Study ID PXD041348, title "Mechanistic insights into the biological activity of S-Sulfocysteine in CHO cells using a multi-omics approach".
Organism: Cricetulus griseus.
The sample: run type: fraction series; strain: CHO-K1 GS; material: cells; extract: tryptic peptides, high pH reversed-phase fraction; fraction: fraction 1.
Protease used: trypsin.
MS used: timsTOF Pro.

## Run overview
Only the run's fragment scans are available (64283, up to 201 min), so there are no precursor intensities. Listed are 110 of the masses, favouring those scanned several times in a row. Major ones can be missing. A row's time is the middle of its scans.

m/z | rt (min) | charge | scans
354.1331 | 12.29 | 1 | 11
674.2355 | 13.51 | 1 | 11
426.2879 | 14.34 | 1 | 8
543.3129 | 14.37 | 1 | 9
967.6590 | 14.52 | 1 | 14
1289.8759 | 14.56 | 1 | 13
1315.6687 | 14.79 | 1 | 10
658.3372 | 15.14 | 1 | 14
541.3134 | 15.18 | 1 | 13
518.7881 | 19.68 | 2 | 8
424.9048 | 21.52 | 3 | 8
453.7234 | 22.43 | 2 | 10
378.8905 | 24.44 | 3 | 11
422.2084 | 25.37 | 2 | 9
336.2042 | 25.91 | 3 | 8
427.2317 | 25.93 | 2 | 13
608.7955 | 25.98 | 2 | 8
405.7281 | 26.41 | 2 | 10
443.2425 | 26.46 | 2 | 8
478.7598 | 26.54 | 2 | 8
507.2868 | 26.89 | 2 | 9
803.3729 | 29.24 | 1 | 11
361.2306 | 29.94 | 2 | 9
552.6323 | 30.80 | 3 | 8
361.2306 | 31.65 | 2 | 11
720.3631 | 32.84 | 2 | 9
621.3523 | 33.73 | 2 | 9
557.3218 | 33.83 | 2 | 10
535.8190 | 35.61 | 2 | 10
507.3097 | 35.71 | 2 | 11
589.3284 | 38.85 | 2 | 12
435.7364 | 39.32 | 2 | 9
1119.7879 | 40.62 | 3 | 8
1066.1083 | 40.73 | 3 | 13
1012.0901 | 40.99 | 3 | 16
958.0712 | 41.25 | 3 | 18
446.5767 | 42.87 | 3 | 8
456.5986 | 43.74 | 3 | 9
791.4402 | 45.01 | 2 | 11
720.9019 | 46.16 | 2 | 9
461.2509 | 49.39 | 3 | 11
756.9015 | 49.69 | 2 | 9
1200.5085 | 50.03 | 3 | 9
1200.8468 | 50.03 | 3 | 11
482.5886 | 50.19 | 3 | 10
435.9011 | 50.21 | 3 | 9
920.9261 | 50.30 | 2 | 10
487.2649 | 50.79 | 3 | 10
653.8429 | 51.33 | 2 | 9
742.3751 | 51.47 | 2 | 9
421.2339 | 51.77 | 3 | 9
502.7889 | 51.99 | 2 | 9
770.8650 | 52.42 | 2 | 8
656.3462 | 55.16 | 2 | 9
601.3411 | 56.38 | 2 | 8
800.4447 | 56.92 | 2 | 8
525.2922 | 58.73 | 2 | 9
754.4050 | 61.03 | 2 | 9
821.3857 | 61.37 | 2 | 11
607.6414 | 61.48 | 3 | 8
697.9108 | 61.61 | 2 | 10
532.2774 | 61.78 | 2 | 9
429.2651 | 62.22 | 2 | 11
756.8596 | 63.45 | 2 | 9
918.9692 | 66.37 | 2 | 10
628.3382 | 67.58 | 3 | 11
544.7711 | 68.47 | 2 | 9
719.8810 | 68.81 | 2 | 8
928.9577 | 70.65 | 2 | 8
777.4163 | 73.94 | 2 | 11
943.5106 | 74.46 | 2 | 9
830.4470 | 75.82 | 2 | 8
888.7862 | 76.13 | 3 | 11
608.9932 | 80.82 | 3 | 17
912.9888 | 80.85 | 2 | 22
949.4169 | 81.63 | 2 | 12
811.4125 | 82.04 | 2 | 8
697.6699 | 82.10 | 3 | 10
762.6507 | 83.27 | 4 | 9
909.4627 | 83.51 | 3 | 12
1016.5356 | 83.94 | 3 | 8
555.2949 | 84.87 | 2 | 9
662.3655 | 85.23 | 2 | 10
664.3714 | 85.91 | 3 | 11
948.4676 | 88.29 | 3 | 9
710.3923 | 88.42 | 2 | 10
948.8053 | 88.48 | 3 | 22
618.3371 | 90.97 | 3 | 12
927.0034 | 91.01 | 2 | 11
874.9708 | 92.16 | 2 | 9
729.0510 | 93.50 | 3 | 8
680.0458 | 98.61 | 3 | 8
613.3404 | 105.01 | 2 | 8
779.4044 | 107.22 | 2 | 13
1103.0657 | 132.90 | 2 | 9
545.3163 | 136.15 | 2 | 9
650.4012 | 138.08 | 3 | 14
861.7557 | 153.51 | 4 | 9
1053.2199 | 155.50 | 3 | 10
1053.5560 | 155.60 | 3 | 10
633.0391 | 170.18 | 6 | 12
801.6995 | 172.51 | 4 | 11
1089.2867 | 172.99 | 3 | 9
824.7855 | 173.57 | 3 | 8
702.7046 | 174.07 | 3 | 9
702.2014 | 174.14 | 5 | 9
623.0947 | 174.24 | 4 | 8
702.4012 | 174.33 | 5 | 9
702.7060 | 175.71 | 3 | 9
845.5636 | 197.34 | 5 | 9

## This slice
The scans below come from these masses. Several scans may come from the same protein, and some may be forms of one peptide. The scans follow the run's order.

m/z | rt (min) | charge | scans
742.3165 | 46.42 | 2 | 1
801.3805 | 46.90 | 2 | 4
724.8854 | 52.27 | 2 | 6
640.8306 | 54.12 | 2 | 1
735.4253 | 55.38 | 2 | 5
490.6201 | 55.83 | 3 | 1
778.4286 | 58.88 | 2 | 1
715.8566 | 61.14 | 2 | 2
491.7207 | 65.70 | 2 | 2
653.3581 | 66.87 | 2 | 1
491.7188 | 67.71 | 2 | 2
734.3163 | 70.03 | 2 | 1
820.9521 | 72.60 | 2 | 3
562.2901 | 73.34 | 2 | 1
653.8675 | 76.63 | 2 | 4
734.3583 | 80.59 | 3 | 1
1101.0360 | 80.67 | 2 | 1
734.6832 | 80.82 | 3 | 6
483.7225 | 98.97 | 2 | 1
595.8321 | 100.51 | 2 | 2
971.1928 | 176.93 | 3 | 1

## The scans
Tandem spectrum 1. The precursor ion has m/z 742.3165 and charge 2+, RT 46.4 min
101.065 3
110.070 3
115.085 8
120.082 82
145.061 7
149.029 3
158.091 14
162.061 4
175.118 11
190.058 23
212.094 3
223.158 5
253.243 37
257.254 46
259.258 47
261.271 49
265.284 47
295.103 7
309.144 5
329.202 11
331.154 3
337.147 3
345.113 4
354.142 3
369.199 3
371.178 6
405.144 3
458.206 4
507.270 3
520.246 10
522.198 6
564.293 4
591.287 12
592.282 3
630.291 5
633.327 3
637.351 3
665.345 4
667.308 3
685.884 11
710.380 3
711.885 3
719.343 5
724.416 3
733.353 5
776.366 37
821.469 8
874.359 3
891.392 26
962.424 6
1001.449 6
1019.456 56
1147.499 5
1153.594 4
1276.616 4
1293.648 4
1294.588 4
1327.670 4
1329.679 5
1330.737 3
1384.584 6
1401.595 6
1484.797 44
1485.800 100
Peptide call: [Acetyl]-M[Oxidation]FQGADGQAGGSGSR (very high, 99%)
From: Jupiter microtubule associated homolog 2 isoform X2 (Jpt2, A0A8C2MYN5)
What each peak is: y1 +R (175.118), y6 (520.246), y7 +A (591.287), y8 +Q (719.343), y9 +G (776.366), y10 +D (891.392), y11 +A (962.424), y12 +G (1019.456), y13 +Q (1147.499), y14 +F (1294.588), b4 (522.198), y1-NH3 (158.091), y10-NH3 (874.359), y12-H2O (1001.449), b4-CH4SO (458.206), a1 (162.061), Imm-F (120.082)

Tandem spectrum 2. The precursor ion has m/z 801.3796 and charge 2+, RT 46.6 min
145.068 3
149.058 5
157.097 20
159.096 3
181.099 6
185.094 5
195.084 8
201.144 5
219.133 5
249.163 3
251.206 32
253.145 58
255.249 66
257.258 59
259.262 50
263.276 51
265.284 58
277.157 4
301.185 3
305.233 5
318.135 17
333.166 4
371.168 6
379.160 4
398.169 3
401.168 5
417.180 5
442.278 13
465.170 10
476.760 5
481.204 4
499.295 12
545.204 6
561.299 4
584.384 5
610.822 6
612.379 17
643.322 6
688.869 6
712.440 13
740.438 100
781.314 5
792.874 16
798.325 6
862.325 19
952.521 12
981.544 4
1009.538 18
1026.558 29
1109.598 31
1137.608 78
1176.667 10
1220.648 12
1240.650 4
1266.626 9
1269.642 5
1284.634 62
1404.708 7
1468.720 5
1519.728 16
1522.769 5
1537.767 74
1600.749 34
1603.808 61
Peptide call: unknown

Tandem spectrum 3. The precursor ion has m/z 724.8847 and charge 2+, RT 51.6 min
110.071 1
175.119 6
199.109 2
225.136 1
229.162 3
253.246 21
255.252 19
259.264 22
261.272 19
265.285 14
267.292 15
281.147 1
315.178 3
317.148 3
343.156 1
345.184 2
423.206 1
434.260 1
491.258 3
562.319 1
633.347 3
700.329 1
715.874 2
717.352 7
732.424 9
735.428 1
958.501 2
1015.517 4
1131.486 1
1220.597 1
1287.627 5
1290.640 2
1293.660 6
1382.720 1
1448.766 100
Peptide call: [TMTpro]-EGAAVPEASASR (high, 90%)
From: DNA mismatch repair protein (Msh6, A0A9J7JJD7)
What each peak is: y1 +R (175.119), y5 (491.258), y7 +PE (717.352), y11 (1015.517), b1 +[TMTpro]-E (434.260), b3 +GA (562.319), b4 +A (633.347), b5 +V (732.424), b7 +PE (958.501), y3-H2O (315.178), y7-NH3 (700.329), prec-H2O++ (715.874), prec (1448.766)

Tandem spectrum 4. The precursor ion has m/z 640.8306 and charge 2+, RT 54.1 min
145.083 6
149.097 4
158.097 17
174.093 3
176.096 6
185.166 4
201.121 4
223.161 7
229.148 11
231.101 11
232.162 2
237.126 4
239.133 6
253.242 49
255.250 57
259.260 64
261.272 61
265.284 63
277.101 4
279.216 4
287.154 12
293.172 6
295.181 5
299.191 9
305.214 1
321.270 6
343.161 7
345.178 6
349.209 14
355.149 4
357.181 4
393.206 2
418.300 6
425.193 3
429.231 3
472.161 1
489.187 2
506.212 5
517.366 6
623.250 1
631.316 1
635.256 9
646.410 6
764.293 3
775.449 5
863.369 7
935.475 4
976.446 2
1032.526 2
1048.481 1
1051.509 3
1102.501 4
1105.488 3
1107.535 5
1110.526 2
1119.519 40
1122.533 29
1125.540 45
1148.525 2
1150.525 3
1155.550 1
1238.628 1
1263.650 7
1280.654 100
Peptide call: [TMTpro]-LVEEC[Carbamidomethyl]NGR (high, 90%)
From: Phosphatidylserine lipase ABHD16A (Abhd16a, A0A9J7J8F5)
What each peak is: y4 (506.212), y5 +E (635.256), y6 +E (764.293), y7 +V (863.369), b1 +[TMTpro]-L (418.300), b2 +V (517.366), b3 +E (646.410), b4 +E (775.449), b5 +C[Carbamidomethyl] (935.475), y4-NH3 (489.187), prec (1280.654), tag ion (305.214)

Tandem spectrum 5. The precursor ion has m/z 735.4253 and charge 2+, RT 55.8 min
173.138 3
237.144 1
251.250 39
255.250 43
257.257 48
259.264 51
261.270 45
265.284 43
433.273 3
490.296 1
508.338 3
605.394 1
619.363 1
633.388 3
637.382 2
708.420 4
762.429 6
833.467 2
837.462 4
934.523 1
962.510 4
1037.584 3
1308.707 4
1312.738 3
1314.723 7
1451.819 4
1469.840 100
Peptide call: [TMTpro]-QTVEAEGK[TMTpro] (high, 90%)
From: ATP-dependent RNA helicase SUPV3L1, mitochondrial (Supv3l1, G3H6T7)
What each peak is: y2 +GK[TMTpro] (508.338), y3 +E (637.382), y4 +A (708.420), y5 +E (837.462), y7 +TV (1037.584), b1 +[TMTpro]-Q (433.273), b3 +TV (633.388), b4 +E (762.429), b5 +A (833.467), b6 +E (962.510), a3 (605.394), prec (1469.840)

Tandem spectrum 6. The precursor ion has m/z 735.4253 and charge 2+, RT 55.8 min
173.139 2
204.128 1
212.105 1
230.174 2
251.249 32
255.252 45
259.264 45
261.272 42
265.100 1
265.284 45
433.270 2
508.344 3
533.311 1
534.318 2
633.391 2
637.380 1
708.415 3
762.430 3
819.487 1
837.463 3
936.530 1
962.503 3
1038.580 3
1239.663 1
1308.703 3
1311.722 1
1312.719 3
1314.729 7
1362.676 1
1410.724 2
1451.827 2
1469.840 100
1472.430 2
The same precursor as scan 5 and at about the same time. Recurring here: that scan's b1, b3, b4, b6, y2, y3, y4 and y5.
Peptide call: [TMTpro]-QTVEAEGK[TMTpro] (high, 90%)
From: ATP-dependent RNA helicase SUPV3L1, mitochondrial (Supv3l1, G3H6T7)
What each peak is: y2 +GK[TMTpro] (508.344), y3 +E (637.380), y4 +A (708.415), y5 +E (837.463), y6 +V (936.530), b1 +[TMTpro]-Q (433.270), b2 +T (534.318), b3 +V (633.391), b4 +E (762.430), b6 +AE (962.503), prec (1469.840)

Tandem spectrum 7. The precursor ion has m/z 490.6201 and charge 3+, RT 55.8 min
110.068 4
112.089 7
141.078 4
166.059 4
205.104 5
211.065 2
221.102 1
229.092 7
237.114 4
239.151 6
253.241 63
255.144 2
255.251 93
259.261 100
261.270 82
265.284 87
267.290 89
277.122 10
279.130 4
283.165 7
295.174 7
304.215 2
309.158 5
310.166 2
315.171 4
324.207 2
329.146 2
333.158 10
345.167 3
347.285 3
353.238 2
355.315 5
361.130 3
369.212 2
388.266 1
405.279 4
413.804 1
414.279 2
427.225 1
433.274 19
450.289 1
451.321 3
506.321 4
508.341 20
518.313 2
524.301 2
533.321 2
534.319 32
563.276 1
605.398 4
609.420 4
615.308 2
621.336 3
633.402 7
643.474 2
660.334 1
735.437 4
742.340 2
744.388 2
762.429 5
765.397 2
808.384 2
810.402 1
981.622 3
The same neutral mass as scan 5, at another charge and at about the same time. Shared peaks include that scan's b1, b4 and y2.
Peptide call: [TMTpro]-QTVEAEGK[TMTpro] (high, 90%)
From: ATP-dependent RNA helicase SUPV3L1, mitochondrial (Supv3l1, G3H6T7)
What each peak is: y1 +K[TMTpro] (451.321), y2 +G (508.341), b1 +[TMTpro]-Q (433.274), b2 +T (534.319), b4 +VE (762.429), a1 (405.279), a2 (506.321), a3 (605.398)

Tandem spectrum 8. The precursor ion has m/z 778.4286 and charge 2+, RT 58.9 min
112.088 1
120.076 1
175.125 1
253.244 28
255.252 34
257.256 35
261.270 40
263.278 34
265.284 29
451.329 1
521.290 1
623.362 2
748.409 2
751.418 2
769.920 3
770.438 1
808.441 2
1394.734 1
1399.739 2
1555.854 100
Peptide call: [TMTpro]-SENLGQGDK[TMTpro] (high, 90%)
From: Replication protein A subunit (Rpa1, A0A8C2LNG9)
What each peak is: y3 +GDK[TMTpro] (623.362), y4 +Q (751.418), y5 +G (808.441), b4 (748.409)

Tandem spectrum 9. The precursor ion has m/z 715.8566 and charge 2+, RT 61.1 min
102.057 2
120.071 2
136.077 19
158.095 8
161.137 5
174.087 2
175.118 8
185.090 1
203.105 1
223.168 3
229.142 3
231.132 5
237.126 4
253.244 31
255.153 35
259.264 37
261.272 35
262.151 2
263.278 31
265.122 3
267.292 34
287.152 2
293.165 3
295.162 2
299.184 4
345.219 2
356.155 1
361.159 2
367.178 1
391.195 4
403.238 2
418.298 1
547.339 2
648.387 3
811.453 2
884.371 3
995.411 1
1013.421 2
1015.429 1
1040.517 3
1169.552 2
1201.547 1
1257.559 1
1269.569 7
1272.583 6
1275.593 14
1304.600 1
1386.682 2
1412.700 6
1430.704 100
Peptide call: [TMTpro]-LETYNDESR (high, 90%)
From: Replication protein A subunit (Rpa1, A0A8C2LNG9)
What each peak is: y1 +R (175.118), y2 +S (262.151), y3 +E (391.195), y7 (884.371), y8 +E (1013.421), b1 +[TMTpro]-L (418.298), b2 +E (547.339), b3 +T (648.387), b4 +Y (811.453), b6 +ND (1040.517), b7 +E (1169.552), y1-NH3 (158.095), y8-H2O (995.411), prec (1430.704), Imm-Y (136.077)

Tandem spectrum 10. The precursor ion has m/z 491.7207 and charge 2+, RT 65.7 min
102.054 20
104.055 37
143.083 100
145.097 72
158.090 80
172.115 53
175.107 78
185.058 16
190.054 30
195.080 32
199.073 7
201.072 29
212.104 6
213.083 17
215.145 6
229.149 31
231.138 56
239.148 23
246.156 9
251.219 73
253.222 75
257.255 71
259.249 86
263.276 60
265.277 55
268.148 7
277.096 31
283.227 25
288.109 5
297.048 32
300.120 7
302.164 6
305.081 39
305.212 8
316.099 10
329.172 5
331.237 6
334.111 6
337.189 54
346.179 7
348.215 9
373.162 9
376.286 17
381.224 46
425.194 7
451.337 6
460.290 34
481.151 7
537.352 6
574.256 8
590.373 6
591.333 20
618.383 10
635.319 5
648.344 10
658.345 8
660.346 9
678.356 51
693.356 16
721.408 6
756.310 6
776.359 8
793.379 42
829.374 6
Peptide call: [Acetyl]-M[Oxidation]DSMLTAR (very high, 99%)
From: Alanine--tRNA ligase (Aars1, G3IG23)
What each peak is: y2 +AR (246.156), y4 +LT (460.290), y5 +M (591.333), y6 +S (678.356), y7 +D (793.379), b1 +[Acetyl]-M[Oxidation] (190.054), b2 +D (305.081), y1-NH3 (158.090), y6-H2O (660.346), y7-NH3 (776.359), internal MLT (346.179), Imm-M (104.055)

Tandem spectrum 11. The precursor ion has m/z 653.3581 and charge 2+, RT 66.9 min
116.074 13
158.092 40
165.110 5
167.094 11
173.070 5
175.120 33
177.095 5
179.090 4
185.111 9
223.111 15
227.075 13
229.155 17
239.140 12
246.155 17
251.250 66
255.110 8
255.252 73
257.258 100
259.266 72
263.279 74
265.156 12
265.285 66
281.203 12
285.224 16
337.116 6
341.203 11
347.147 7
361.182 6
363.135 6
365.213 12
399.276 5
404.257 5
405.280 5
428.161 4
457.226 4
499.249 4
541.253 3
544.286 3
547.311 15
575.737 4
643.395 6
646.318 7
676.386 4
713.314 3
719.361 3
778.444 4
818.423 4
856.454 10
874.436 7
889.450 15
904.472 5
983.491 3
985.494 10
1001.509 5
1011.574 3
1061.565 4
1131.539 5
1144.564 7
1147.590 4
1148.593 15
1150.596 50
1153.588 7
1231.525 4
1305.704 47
Peptide call: [TMTpro]-QNLGLDDAR (low, 50%)
From: Alanine--tRNA ligase (Aars1, G3IG23), if the peptide is right
What each peak is: y1 +R (175.120), y2 +A (246.155), y3 +D (361.182), y6 +GLD (646.318), b2 +[TMTpro]-QN (547.311), y1-NH3 (158.092), a1 (405.280), prec (1305.704)

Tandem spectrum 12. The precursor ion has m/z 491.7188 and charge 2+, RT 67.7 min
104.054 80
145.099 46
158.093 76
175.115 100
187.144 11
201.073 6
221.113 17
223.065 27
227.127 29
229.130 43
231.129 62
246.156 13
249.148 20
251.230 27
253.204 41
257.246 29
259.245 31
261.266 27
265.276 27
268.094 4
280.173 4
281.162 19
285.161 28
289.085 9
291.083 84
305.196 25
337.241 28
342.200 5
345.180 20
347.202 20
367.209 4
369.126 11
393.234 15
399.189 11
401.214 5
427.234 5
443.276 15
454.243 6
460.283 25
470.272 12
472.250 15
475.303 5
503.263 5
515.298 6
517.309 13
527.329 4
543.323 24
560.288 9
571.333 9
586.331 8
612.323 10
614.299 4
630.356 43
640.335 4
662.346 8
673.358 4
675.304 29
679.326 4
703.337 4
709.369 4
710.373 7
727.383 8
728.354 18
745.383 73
Peptide call: [Acetyl]-MDSM[Oxidation]LTAR (high, 95%)
From: Alanine--tRNA ligase (Aars1, G3IG23)
What each peak is: y2 +AR (246.156), y3 +T (347.202), y4 +L (460.283), b2 +[Acetyl]-MD (289.085), y1-NH3 (158.093), y2-NH3 (229.130), y5-CH4SO (543.323), y6-CH4SO (630.356), y7-CH4SO (745.383), Imm-M (104.054)

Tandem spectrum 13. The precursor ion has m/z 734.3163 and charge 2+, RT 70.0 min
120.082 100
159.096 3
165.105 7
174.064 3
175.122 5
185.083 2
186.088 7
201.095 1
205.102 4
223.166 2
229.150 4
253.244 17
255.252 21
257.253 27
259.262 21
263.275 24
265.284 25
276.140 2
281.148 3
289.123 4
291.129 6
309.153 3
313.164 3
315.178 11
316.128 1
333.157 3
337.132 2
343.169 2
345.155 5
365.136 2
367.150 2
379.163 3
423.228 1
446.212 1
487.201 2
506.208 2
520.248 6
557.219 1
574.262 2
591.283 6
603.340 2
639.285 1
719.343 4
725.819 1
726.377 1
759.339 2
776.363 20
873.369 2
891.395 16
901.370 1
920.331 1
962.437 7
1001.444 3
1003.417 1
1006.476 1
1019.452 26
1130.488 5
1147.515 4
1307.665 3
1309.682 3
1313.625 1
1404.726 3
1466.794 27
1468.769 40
Relative to scan 1, the neutral mass is about 16.00 Da lighter. Shared peaks include scan 1's y6, y7, y8, y9, y10, y11, y12 and y13. Shifted by that mass: that scan's b4 to 506.208.
Peptide call: [Acetyl]-MFQGADGQAGGSGSR (very high, 99%)
From: Jupiter microtubule associated homolog 2 isoform X2 (Jpt2, A0A8C2MYN5)
What each peak is: y1 +R (175.122), y6 (520.248), y7 +A (591.283), y8 +Q (719.343), y9 +G (776.363), y10 +D (891.395), y11 +A (962.437), y12 +G (1019.452), y13 +Q (1147.515), y13++ (574.262), b4 (506.208), y9-NH3 (759.339), y10-H2O (873.369), y12-H2O (1001.444), y13-NH3 (1130.488), y14-NH3++ (639.285), internal QG (186.088), internal FQG (333.157), Imm-F (120.082)

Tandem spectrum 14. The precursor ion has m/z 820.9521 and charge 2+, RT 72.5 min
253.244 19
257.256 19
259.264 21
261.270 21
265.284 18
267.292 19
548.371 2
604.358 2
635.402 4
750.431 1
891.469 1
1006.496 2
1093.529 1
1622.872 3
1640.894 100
Peptide call: [TMTpro]-GLEATDDSPK[TMTpro] (high, 90%)
From: Alanine--tRNA ligase (Aars1, G3IG23)
What each peak is: y2 +PK[TMTpro] (548.371), y3 +S (635.402), y4 +D (750.431), b3 +[TMTpro]-GLE (604.358), b6 +ATD (891.469), b7 +D (1006.496), b8 +S (1093.529), prec (1640.894)

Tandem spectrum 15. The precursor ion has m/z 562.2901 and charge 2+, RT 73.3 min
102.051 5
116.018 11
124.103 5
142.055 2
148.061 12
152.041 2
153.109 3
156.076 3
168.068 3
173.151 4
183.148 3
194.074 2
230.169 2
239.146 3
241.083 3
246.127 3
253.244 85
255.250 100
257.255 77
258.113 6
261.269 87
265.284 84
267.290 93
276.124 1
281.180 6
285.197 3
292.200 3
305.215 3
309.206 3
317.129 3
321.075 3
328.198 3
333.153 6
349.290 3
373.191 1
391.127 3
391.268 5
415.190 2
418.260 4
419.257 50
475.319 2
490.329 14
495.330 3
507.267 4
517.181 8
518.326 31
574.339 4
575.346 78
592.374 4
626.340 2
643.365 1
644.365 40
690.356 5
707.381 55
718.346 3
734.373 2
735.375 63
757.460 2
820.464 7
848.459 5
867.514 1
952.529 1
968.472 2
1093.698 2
Peptide call: [TMTpro]-NVGC[Carbamidomethyl]LQE (high, 95%)
From: Alanine--tRNA ligase (Aars1, G3IG23)
What each peak is: y1 +E (148.061), y2 +Q (276.124), b1 +[TMTpro]-N (419.257), b2 +V (518.326), b3 +G (575.346), b4 +C[Carbamidomethyl] (735.375), b5 +L (848.459), y2-H2O (258.113), b4-NH3 (718.346), a1 (391.268), a2 (490.329), a4 (707.381), a5 (820.464), internal VGC[Carbamidomethyl] (317.129), tag ion (305.215)

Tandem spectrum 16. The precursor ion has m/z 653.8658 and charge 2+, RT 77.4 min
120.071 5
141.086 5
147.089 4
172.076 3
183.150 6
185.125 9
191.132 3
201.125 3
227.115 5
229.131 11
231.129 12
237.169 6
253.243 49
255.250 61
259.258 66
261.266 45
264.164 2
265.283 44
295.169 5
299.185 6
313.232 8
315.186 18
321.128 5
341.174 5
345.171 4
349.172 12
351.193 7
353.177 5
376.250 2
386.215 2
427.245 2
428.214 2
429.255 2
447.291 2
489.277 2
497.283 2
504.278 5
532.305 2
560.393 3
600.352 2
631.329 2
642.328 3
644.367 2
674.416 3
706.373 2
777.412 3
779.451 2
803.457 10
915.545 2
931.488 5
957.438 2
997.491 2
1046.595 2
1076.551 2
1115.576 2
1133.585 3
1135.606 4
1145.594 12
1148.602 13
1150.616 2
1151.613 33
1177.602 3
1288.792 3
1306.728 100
Peptide call: [TMTpro]-AALNEIESR (high, 90%)
From: Syntaxin-11 (Stx11, G3H6X5)
What each peak is: y4 (504.278), y8 (931.488), b1 +[TMTpro]-A (376.250), b2 +A (447.291), b4 +LN (674.416), b5 +E (803.457), b8-NH3 (1115.576), prec (1306.728)

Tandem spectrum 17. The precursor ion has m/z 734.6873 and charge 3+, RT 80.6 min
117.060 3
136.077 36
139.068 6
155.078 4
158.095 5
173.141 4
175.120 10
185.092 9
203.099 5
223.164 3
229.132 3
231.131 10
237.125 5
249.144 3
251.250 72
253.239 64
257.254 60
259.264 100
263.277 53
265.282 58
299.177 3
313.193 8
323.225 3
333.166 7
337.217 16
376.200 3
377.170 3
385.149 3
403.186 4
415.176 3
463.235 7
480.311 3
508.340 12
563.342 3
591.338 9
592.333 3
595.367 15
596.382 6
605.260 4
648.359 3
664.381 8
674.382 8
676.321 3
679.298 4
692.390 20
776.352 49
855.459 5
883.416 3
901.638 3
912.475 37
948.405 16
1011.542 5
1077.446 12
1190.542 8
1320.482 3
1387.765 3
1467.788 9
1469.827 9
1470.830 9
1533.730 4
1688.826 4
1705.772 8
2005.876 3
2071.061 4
Peptide call: [TMTpro]-GTQTYGVLEGDPSESNSR picked at isotope +1 (high, 90%)
From: DNA mismatch repair protein (Msh6, A0A9J7JJD7)
What each peak is: y1 +R (175.120), y3 +NS (376.200), y4 +S (463.235), y6 +SE (679.298), y7 +P (776.352), y9 +GD (948.405), y10 +E (1077.446), y11 +L (1190.542), b3 +[TMTpro]-GTQ (591.338), b4 +T (692.390), b5 +Y (855.459), b6 +G (912.475), b7 +V (1011.542), y1-NH3 (158.095), b4-H2O (674.382), a3 (563.342), Imm-Y (136.077)

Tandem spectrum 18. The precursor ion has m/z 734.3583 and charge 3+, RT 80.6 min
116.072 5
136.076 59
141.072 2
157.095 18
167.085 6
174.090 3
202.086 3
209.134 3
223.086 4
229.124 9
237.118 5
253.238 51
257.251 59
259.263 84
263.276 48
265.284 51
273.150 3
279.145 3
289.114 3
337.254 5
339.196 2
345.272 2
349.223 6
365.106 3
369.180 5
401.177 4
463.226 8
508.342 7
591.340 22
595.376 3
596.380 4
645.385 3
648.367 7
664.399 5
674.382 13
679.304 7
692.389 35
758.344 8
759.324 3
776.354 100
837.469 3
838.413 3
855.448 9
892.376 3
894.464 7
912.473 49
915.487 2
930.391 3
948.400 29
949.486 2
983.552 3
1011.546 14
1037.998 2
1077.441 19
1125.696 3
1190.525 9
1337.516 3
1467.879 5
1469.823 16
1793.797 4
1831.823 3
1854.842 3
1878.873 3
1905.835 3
Peptide call: [TMTpro]-GTQTYGVLEGDPSESNSR (very high, 99%)
From: DNA mismatch repair protein (Msh6, A0A9J7JJD7)
What each peak is: y4 (463.226), y6 +SE (679.304), y7 +P (776.354), y9 +GD (948.400), y10 +E (1077.441), y11 +L (1190.525), b3 +[TMTpro]-GTQ (591.340), b4 +T (692.389), b5 +Y (855.448), b6 +G (912.473), b7 +V (1011.546), y7-H2O (758.344), y7-NH3 (759.324), y9-H2O (930.391), b4-H2O (674.382), b6-H2O (894.464), a7 (983.552), internal GV (157.095), internal SNS (289.114), Imm-Y (136.076)

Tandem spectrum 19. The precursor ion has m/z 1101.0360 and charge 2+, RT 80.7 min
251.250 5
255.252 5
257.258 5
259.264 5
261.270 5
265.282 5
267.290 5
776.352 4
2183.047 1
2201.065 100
Peptide call: [TMTpro]-GTQTYGVLEGDPSESNSR (low, 60%)
From: DNA mismatch repair protein (Msh6, A0A9J7JJD7), if the peptide is right
What each peak is: y7 (776.352), prec (2201.065)

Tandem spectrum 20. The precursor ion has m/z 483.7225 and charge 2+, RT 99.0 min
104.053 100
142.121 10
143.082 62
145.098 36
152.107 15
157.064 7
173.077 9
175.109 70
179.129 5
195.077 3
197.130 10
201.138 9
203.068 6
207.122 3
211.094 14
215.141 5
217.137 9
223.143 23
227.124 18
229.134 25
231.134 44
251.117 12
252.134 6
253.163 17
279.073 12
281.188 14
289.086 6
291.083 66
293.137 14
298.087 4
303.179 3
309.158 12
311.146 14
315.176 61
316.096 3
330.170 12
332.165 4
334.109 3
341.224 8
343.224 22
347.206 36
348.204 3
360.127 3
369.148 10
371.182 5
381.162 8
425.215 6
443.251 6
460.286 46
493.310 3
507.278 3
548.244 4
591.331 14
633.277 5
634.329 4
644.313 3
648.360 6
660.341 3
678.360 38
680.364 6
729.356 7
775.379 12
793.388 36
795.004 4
Relative to scan 12, the neutral mass is about 15.99 Da lighter. Shared peaks include scan 12's b2, y3 and y4.
Peptide call: [Acetyl]-MDSMLTAR (very high, 99%)
From: Alanine--tRNA ligase (Aars1, G3IG23)
What each peak is: y3 +TAR (347.206), y4 +L (460.286), y5 +M (591.331), y6 +S (678.360), y7 +D (793.388), b2 +[Acetyl]-MD (289.086), y2-NH3 (229.134), y6-H2O (660.341), y7-H2O (775.379), internal DSM-H2O (316.096), internal SML (332.165), internal DSM (334.109), Imm-M (104.053)

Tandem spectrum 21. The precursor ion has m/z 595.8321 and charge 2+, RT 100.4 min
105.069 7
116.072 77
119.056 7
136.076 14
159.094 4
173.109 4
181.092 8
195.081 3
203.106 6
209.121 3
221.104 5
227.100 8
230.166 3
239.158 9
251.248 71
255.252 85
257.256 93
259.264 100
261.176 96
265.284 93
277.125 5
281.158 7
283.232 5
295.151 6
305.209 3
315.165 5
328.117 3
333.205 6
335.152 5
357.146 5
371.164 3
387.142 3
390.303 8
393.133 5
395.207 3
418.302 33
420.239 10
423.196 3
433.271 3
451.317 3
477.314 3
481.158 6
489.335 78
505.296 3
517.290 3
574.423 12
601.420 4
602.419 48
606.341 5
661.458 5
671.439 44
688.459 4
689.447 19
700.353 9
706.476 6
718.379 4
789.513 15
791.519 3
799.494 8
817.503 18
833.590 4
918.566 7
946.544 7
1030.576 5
Peptide call: [TMTpro]-LALSQEEP (very high, 99%)
From: Maspardin (Spg21, G3HUZ3)
What each peak is: y1 +P (116.072), b1 +[TMTpro]-L (418.302), b2 +A (489.335), b3 +L (602.419), b4 +S (689.447), b5 +Q (817.503), b6 +E (946.544), y2-H2O (227.100), b4-H2O (671.439), b5-H2O (799.494), a1 (390.303), a3 (574.423), a4 (661.458), a5 (789.513)

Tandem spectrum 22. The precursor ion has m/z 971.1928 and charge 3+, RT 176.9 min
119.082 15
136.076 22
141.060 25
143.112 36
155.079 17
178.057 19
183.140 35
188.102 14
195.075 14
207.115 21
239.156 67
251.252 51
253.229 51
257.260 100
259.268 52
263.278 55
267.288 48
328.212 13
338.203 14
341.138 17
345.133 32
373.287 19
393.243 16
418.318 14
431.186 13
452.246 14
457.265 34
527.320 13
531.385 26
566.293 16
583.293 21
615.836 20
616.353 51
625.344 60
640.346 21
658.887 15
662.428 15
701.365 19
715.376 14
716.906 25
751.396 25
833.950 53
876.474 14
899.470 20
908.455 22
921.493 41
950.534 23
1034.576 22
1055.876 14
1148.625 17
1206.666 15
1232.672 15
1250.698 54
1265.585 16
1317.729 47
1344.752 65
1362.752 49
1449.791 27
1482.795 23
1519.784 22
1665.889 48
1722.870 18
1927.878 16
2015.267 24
Peptide call: [TMTpro]-LLMSDGLNTLSSFMLATQLNPLVE (high, 85%)
From: Replication protein A subunit (Rpa1, A0A8C2LNG9)
What each peak is: y4 (457.265), b2 +[TMTpro]-LL (531.385), b3 +M (662.428), b6 +SDG (921.493), b7 +L (1034.576), b8 +N (1148.625), b10 +TL (1362.752), b11 +S (1449.791), b9-NH3 (1232.672), b10-H2O (1344.752), b12-NH3 (1519.784), b13-H2O (1665.889)

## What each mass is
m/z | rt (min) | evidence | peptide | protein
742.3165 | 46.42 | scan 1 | [Acetyl]-M[Oxidation]FQGADGQAGGSGSR | Jpt2
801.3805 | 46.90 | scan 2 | not assigned | -
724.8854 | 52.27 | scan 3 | [TMTpro]-EGAAVPEASASR | Msh6
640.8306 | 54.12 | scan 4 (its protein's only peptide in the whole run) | [TMTpro]-LVEEC[Carbamidomethyl]NGR | Abhd16a (rests on one peptide)
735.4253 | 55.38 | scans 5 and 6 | [TMTpro]-QTVEAEGK[TMTpro] | Supv3l1
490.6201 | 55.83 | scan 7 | [TMTpro]-QTVEAEGK[TMTpro] | Supv3l1
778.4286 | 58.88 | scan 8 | [TMTpro]-SENLGQGDK[TMTpro] | Rpa1
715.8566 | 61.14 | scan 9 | [TMTpro]-LETYNDESR | Rpa1
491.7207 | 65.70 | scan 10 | [Acetyl]-M[Oxidation]DSMLTAR | Aars1
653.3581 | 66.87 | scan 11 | [TMTpro]-QNLGLDDAR (uncertain) | Aars1, if the peptide is right
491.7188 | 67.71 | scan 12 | [Acetyl]-MDSM[Oxidation]LTAR | Aars1
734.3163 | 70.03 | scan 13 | [Acetyl]-MFQGADGQAGGSGSR | Jpt2
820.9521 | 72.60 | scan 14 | [TMTpro]-GLEATDDSPK[TMTpro] | Aars1
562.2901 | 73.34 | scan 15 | [TMTpro]-NVGC[Carbamidomethyl]LQE | Aars1
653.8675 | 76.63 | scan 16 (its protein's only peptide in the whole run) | [TMTpro]-AALNEIESR | Stx11 (rests on one peptide)
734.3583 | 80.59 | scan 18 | [TMTpro]-GTQTYGVLEGDPSESNSR | Msh6
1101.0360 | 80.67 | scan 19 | [TMTpro]-GTQTYGVLEGDPSESNSR (uncertain) | Msh6, if the peptide is right
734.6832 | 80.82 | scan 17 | [TMTpro]-GTQTYGVLEGDPSESNSR picked at isotope +1 | Msh6
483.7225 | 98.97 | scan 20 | [Acetyl]-MDSMLTAR | Aars1
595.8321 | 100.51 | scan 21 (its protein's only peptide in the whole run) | [TMTpro]-LALSQEEP | Spg21 (rests on one peptide)
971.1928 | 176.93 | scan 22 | [TMTpro]-LLMSDGLNTLSSFMLATQLNPLVE | Rpa1

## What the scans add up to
- Scans 3, 17 and 18: 2 peptides of DNA mismatch repair protein (Msh6, A0A9J7JJD7). These scans cover residues 30-41 and 518-535 of its 1358 residues. Scan 19 may belong here too.
- Scans 8, 9 and 22: 3 peptides of Replication protein A subunit (Rpa1, A0A8C2LNG9). These scans cover residues 44-67, 455-463 and 583-591 of its 619 residues.
- Scans 10, 12, 14, 15 and 20: 3 peptides of Alanine--tRNA ligase (Aars1, G3IG23). These scans cover residues 1-8, 477-486 and 944-950 of its 968 residues. Scan 11 may belong here too.